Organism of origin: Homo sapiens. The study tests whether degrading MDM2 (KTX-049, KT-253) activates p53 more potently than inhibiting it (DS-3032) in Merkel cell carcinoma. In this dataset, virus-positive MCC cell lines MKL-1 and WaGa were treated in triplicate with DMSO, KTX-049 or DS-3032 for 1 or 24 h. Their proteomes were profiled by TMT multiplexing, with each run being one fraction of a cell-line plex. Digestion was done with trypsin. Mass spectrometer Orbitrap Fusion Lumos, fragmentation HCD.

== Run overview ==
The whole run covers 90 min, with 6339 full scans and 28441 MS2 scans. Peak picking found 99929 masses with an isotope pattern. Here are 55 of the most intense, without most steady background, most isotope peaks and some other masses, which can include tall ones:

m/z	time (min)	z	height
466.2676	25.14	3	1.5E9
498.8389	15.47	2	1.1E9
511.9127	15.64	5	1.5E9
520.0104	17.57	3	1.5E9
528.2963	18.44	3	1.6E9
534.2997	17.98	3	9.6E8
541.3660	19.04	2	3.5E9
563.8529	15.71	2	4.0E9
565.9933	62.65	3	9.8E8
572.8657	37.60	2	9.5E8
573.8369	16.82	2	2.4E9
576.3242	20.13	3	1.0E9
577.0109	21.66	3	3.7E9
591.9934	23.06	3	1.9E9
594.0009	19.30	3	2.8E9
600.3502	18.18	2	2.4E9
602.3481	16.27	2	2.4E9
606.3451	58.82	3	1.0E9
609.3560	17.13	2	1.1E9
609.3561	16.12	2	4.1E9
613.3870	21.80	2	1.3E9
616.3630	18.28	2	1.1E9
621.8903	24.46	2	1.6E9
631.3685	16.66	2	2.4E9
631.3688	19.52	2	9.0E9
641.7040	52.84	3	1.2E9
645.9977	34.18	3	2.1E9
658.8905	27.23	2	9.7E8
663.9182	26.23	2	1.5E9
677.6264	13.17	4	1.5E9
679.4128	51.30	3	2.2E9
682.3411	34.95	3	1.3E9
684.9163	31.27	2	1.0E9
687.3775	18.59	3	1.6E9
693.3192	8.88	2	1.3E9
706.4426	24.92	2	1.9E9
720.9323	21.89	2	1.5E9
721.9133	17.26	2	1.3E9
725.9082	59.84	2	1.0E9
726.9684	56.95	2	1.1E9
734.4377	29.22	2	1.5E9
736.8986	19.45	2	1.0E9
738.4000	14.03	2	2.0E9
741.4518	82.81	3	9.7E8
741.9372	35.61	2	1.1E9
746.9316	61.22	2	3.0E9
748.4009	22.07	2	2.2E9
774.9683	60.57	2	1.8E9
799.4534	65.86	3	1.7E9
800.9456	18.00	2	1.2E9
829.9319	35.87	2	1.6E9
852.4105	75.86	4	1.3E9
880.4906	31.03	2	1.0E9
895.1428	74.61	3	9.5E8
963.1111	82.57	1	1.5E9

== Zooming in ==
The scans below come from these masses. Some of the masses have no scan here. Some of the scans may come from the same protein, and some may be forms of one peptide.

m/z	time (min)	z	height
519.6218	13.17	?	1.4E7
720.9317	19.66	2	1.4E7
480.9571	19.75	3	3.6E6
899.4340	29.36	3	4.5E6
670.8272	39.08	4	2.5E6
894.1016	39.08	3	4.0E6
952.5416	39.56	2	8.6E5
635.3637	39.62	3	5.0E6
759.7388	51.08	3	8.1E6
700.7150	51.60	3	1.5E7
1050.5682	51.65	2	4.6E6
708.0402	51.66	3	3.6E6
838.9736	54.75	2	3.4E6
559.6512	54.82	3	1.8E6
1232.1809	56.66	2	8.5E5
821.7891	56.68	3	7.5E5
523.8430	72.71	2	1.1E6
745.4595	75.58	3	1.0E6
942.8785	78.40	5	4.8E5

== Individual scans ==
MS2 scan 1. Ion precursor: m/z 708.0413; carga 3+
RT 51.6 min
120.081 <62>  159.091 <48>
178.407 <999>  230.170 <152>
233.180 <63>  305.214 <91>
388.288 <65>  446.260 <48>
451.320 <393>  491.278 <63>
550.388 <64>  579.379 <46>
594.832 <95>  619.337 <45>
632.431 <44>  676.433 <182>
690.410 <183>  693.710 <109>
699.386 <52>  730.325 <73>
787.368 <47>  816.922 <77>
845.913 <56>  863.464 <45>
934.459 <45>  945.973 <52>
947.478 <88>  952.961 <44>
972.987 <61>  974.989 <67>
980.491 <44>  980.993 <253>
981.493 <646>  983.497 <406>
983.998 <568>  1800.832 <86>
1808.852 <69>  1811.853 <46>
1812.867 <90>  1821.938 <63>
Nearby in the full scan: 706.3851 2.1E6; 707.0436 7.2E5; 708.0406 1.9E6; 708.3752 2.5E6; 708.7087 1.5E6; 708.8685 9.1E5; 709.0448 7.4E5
Shortlist:
  (+304.21)-GEAGWEGGYPEIVK(+304.21) + a sodium ion in place of a proton (+21.982 Da) (site open) (40%)
  anything else (60%)
Interpreted peaks: W immonium at 159.091, whole tag at 305.214, y1 at 451.320, b2 at 491.278, y2 at 550.388, y8++ at 594.832, b4 at 619.337, b6 at 934.459

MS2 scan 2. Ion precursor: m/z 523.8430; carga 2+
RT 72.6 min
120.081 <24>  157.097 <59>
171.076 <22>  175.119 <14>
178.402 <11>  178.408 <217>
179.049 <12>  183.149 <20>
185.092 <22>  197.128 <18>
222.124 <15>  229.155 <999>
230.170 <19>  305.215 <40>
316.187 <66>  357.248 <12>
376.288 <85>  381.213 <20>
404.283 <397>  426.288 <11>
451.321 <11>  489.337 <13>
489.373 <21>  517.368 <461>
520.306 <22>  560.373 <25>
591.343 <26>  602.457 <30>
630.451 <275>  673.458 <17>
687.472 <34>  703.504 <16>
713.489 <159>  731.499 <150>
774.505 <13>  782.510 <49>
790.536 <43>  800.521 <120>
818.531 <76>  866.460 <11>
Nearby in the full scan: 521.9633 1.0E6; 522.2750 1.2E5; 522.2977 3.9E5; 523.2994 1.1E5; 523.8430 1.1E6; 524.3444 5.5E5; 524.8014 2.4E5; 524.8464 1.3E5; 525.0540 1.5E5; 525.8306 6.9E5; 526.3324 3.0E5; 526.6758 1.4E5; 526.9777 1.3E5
Shortlist:
  (+304.21)-VILTSPL (95%)
Interpreted peaks: internal-SP-CO at 157.097, internal-SP at 185.092, y2 at 229.155, whole tag at 305.215, y3 at 316.187, a1 at 376.288, b1 at 404.283, a2 at 489.373, b2 at 517.368, a3 at 602.457, b3 at 630.451, a4 at 703.504, b4-H2O at 713.489, b4 at 731.499, a5 at 790.536, b5-H2O at 800.521, b5 at 818.531

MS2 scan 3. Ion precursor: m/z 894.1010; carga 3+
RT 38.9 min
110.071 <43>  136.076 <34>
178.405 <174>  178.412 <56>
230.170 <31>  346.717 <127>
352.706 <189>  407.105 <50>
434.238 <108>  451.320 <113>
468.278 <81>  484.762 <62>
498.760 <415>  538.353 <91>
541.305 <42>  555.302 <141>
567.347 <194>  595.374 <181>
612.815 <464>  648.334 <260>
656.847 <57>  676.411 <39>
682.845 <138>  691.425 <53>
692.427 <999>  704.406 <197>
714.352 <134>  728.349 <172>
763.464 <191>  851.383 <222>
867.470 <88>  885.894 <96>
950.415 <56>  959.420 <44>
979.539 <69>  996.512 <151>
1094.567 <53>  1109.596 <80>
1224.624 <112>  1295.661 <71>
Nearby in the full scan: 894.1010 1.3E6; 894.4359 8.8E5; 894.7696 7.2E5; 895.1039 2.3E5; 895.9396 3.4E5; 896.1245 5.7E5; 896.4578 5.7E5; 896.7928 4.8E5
Shortlist:
  (+304.21)-YVHYEIDAC(+57.02)MDSEAPGSK(+304.21) (99%)
Interpreted peaks: H immonium at 110.071, Y immonium at 136.076, y4++ at 346.717, b3++ at 352.706, internal-C(+57.02)MD at 407.105, b4++ at 434.238, y1 at 451.320, b1 at 468.278, b5++ at 498.760, y2 at 538.353, b6++ at 555.302, b2 at 567.347, y3 at 595.374, b7++ at 612.815, b8++ at 648.334, a3 at 676.411, y4 at 692.427, b3 at 704.406, b9++ at 728.349, y5 at 763.464, b11++ at 851.383, b4 at 867.470, b12-H2O++ at 885.894, b13-H2O++ at 950.415, b13++ at 959.420, y7 at 979.539, b5 at 996.512, y8 at 1094.567, b6 at 1109.596, b7 at 1224.624, b8 at 1295.661

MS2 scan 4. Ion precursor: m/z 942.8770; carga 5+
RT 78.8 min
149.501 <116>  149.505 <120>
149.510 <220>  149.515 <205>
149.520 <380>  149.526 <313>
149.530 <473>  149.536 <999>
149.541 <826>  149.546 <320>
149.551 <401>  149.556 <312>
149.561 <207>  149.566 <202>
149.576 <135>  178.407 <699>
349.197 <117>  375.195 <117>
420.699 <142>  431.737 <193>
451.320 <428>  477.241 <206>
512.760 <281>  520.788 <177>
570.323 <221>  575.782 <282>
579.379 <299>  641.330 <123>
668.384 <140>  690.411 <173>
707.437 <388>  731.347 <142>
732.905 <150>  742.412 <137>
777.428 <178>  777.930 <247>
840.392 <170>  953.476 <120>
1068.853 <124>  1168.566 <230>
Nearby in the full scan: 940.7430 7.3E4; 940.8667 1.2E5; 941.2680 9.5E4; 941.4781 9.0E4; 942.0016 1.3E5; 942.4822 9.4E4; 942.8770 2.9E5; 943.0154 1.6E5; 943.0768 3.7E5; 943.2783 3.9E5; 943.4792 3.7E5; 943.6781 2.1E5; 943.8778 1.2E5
Shortlist:
  (+304.21)-VM(+15.99)EC(+57.02)LASGILLPGGPGLHDPC(+57.02)ERDPTDALSYM(+15.99)TIQQK(+304.21) (60%)
  anything else (40%)
Interpreted peaks: y1 at 451.320, y2 at 579.379, y3-NH3 at 690.411, y3 at 707.437, b4 at 840.392, b5 at 953.476, b8 at 1168.566

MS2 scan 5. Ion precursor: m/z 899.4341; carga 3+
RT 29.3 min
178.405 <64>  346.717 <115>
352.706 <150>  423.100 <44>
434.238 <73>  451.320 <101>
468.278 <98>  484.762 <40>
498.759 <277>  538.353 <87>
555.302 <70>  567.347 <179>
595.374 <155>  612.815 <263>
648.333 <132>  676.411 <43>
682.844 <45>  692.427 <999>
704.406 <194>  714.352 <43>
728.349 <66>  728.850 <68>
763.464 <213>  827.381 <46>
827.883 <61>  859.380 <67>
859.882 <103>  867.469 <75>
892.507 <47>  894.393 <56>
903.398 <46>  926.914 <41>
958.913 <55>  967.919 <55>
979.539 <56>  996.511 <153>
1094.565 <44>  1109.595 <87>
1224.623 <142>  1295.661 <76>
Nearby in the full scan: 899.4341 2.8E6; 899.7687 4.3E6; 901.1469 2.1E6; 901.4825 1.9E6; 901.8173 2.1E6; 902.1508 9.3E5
Against scan 3, this peptide measures about 16.00 Da heavier. Recurring here: scan 3's y1, y2, y3, y4, y4++, y5, y7 and y8. Shifted by that mass, divided by the ion's charge: that scan's b11++ to 859.380.
Shortlist:
  (+304.21)-YVHYEIDAC(+57.02)M(+15.99)DSEAPGSK(+304.21) (99%)
Interpreted peaks: y4++ at 346.717, b3++ at 352.706, internal-C(+57.02)M(+15.99)D at 423.100, b4++ at 434.238, y1 at 451.320, b1 at 468.278, b5++ at 498.759, y2 at 538.353, b6++ at 555.302, b2 at 567.347, y3 at 595.374, b7++ at 612.815, b8++ at 648.333, a3 at 676.411, y4 at 692.427, b3 at 704.406, b9++ at 728.349, b9++ iso1 at 728.850, y5 at 763.464, b11++ at 859.380, b11++ iso1 at 859.882, b4 at 867.469, y6 at 892.507, y7 at 979.539, b5 at 996.511, y8 at 1094.565, b6 at 1109.595, b7 at 1224.623, b8 at 1295.661

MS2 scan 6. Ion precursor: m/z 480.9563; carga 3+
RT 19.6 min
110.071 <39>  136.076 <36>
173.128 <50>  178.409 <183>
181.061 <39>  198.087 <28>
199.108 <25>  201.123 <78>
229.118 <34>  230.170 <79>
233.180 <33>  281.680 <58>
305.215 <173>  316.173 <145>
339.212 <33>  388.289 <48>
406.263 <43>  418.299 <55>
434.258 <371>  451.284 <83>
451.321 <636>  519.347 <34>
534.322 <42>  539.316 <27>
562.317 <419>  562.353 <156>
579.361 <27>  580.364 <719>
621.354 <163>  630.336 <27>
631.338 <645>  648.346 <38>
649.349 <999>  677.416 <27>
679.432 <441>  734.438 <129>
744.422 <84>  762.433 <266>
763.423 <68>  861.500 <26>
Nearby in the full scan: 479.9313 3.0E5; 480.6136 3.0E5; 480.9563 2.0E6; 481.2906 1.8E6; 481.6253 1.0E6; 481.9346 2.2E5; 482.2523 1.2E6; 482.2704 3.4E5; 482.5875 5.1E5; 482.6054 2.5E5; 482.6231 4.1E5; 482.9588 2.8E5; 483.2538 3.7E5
Shortlist:
  (+304.21)-EQSIVEK(+304.21) (99%)
Interpreted peaks: internal-SI-CO at 173.128, internal-SI at 201.123, internal-VE at 229.118, y2-H2O++ at 281.680, whole tag at 305.215, a1 at 406.263, b1 at 434.258, y1 at 451.321, a2 at 534.322, b2 at 562.317, y2-H2O at 562.353, y2 at 580.364, a3 at 621.354, b3-H2O at 631.338, b3 at 649.349, y3 at 679.432, a4 at 734.438, b4-H2O at 744.422, b4 at 762.433, b5 at 861.500

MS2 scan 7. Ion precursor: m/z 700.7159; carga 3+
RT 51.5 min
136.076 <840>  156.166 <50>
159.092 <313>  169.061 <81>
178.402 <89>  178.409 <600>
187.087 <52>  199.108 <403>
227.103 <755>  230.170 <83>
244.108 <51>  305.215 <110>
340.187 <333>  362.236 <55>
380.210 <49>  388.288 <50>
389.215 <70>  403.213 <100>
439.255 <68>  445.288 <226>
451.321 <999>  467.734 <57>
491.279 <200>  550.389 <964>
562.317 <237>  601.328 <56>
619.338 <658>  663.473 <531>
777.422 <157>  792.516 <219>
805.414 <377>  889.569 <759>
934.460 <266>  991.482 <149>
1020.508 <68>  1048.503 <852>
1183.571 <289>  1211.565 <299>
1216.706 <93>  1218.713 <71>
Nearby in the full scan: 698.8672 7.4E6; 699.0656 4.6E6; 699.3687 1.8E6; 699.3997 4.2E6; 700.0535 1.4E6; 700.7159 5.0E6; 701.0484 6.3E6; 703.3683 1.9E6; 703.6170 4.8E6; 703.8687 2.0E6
Shortlist:
  (+304.21)-GEAGWEGGYPEIVK(+304.21) (99%)
Interpreted peaks: Y immonium at 136.076, W immonium at 159.092, internal-PE-CO at 199.108, internal-PE at 227.103, internal-GW at 244.108, whole tag at 305.215, internal-PEI at 340.187, b1 at 362.236, internal-PEIV at 439.255, y5++ at 445.288, y1 at 451.321, b2 at 491.279, y2 at 550.389, b3 at 562.317, b4-H2O at 601.328, b4 at 619.338, y3 at 663.473, a5 at 777.422, y4 at 792.516, b5 at 805.414, y5 at 889.569, b6 at 934.460, b7 at 991.482, a8 at 1020.508, b8 at 1048.503, a9 at 1183.571, b9 at 1211.565

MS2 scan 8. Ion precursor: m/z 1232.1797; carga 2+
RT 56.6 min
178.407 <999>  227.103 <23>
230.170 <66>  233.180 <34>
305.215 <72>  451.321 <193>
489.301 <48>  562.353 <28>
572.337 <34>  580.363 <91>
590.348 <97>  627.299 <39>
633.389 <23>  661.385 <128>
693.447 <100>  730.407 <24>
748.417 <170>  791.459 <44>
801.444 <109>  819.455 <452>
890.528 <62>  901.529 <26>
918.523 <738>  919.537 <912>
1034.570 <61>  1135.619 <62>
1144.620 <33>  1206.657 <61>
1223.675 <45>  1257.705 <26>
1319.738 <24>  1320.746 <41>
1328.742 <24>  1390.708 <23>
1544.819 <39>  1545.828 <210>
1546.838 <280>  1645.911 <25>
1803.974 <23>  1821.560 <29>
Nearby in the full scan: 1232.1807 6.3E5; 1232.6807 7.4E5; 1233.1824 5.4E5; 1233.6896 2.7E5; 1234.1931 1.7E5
Shortlist:
  (+304.21)-PSTASAVPELATDPELEK(+304.21) (99%)
Interpreted peaks: internal-PE at 227.103, whole tag at 305.215, y1 at 451.321, b2 at 489.301, a3 at 562.353, b3-H2O at 572.337, y2 at 580.363, b3 at 590.348, internal-PELATD at 627.299, a4 at 633.389, b4 at 661.385, y3 at 693.447, b5-H2O at 730.407, b5 at 748.417, a6 at 791.459, b6-H2O at 801.444, b6 at 819.455, a7 at 890.528, y5-H2O at 901.529, b7 at 918.523, y5 at 919.537, y6 at 1034.570, y7 at 1135.619, b9 at 1144.620, y8 at 1206.657, precursor-NH3++ at 1223.675, b10 at 1257.705, y9 at 1319.738, b11 at 1328.742, b13 at 1544.819, y11 at 1545.828, y11 iso1 at 1546.838

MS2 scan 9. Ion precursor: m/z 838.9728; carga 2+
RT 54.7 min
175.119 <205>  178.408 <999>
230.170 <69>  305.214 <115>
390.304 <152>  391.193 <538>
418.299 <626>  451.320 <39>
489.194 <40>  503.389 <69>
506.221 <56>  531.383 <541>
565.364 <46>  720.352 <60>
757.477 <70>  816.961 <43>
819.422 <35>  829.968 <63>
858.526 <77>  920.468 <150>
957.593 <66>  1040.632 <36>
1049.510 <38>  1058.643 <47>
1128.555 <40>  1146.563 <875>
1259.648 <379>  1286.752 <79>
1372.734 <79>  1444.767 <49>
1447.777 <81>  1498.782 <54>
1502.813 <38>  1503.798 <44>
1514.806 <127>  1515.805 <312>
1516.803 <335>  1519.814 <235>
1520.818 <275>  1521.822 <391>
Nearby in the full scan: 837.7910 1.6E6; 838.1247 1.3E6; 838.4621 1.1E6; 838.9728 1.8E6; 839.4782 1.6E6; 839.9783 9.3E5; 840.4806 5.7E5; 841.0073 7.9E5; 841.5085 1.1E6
Shortlist:
  (+304.21)-LLPETVTIDSER (99%)
Interpreted peaks: y1 at 175.119, whole tag at 305.214, a1 at 390.304, y3 at 391.193, b1 at 418.299, y4-NH3 at 489.194, a2 at 503.389, y4 at 506.221, b2 at 531.383, y6 at 720.352, b4 at 757.477, y7 at 819.422, precursor-H2O++ at 829.968, b5 at 858.526, y8 at 920.468, b6 at 957.593, b7-H2O at 1040.632, y9 at 1049.510, b7 at 1058.643, y10-H2O at 1128.555, y10 at 1146.563, y11 at 1259.648, b9 at 1286.752

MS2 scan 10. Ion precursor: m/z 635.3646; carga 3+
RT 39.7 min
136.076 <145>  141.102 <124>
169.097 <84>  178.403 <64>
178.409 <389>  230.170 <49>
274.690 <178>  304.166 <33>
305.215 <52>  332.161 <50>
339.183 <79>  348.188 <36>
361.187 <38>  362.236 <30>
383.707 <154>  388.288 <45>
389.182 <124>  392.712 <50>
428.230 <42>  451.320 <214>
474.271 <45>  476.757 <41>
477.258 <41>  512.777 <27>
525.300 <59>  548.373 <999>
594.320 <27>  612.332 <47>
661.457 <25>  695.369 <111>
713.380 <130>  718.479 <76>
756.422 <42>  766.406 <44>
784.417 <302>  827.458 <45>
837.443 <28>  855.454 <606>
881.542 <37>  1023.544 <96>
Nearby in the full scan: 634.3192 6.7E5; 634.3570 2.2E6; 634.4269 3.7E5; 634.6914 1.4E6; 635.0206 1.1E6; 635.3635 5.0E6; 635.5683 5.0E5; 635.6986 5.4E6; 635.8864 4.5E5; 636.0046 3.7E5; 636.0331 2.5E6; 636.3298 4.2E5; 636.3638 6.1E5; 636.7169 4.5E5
Shortlist:
  (+304.21)-GYSTAAPAYGLPK(+304.21) (99%)
Interpreted peaks: Y immonium at 136.076, internal-AP-CO at 141.102, internal-AP at 169.097, y2++ at 274.690, whole tag at 305.215, internal-PAY at 332.161, b1 at 362.236, internal-PAYG at 389.182, y1 at 451.320, b2 at 525.300, y2 at 548.373, b3-H2O at 594.320, b3 at 612.332, y3 at 661.457, b4-H2O at 695.369, b4 at 713.380, y4 at 718.479, a5 at 756.422, b5-H2O at 766.406, b5 at 784.417, a6 at 827.458, b6-H2O at 837.443, b6 at 855.454, y5 at 881.542, b8 at 1023.544

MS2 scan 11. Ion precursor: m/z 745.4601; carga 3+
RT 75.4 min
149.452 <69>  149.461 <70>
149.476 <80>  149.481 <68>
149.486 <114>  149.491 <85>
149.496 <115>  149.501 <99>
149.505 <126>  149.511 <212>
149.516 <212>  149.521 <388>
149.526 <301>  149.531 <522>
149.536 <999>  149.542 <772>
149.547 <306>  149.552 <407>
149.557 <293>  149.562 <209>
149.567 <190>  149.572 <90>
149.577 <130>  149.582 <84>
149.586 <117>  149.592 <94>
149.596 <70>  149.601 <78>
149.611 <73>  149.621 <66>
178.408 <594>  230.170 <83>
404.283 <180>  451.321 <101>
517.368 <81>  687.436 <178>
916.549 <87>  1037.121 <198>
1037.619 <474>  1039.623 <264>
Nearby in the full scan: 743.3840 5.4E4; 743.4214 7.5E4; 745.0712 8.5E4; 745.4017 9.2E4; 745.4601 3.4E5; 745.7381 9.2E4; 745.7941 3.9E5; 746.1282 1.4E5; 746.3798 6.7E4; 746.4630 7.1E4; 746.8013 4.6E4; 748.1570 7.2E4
Shortlist:
  (+304.21)-VILTSPLIRDELEK(+304.21) (60%)
  (+304.21)-K(+304.21)PHSTRRSQPK(+304.21) (10%)
  anything else (30%)
More than one peptide fits the precursor and some of the fragments.
Interpreted peaks (top candidate): b1 at 404.283, y1 at 451.321, b2 at 517.368

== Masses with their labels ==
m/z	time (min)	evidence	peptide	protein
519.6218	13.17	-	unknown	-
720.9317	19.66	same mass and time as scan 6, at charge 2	(+304.21)-EQSIVEK(+304.21)	METTL3
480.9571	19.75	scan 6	(+304.21)-EQSIVEK(+304.21)	METTL3
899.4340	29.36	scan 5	(+304.21)-YVHYEIDAC(+57.02)M(+15.99)DSEAPGSK(+304.21)	METTL3
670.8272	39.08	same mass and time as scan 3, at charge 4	(+304.21)-YVHYEIDAC(+57.02)MDSEAPGSK(+304.21)	METTL3
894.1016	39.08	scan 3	(+304.21)-YVHYEIDAC(+57.02)MDSEAPGSK(+304.21)	METTL3
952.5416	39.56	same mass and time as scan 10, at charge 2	(+304.21)-GYSTAAPAYGLPK(+304.21)	STRBP
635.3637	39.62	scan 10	(+304.21)-GYSTAAPAYGLPK(+304.21)	STRBP
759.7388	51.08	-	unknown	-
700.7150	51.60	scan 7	(+304.21)-GEAGWEGGYPEIVK(+304.21)	NSUN2
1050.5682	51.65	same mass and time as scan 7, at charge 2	(+304.21)-GEAGWEGGYPEIVK(+304.21)	NSUN2
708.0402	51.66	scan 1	(+304.21)-GEAGWEGGYPEIVK(+304.21) with a sodium ion in place of a proton (+21.982 Da) (unlocalised) (only a guess)	NSUN2, if the peptide is right
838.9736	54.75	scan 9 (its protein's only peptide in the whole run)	(+304.21)-LLPETVTIDSER	C17orf75 (rests on one peptide)
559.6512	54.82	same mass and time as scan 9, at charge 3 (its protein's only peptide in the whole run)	(+304.21)-LLPETVTIDSER	C17orf75 (rests on one peptide)
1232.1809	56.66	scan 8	(+304.21)-PSTASAVPELATDPELEK(+304.21)	METTL3
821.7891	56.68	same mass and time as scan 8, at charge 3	(+304.21)-PSTASAVPELATDPELEK(+304.21)	METTL3
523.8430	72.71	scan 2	(+304.21)-VILTSPL	STRBP (or a close relative)
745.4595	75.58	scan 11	(+304.21)-VILTSPLIRDELEK(+304.21) (uncertain)	STRBP, if the peptide is right
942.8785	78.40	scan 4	(+304.21)-VM(+15.99)EC(+57.02)LASGILLPGGPGLHDPC(+57.02)ERDPTDALSYM(+15.99)TIQQK(+304.21) (uncertain)	STRBP, if the peptide is right

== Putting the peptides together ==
- Scans 2 and 10: 2 peptides of Spermatid perinuclear RNA-binding protein (STRBP, Q96SI9). These scans cover residues 162-168 and 639-651 of its 672 residues. 1 of the peptides could also come from a close relative. Scans 4 and 11 may belong here too.
- Scans 3, 5, 6 and 8: 3 peptides of N(6)-adenosine-methyltransferase catalytic subunit METTL3 (METTL3, Q86U44). These scans cover residues 63-80, 257-263 and 328-345 of its 580 residues.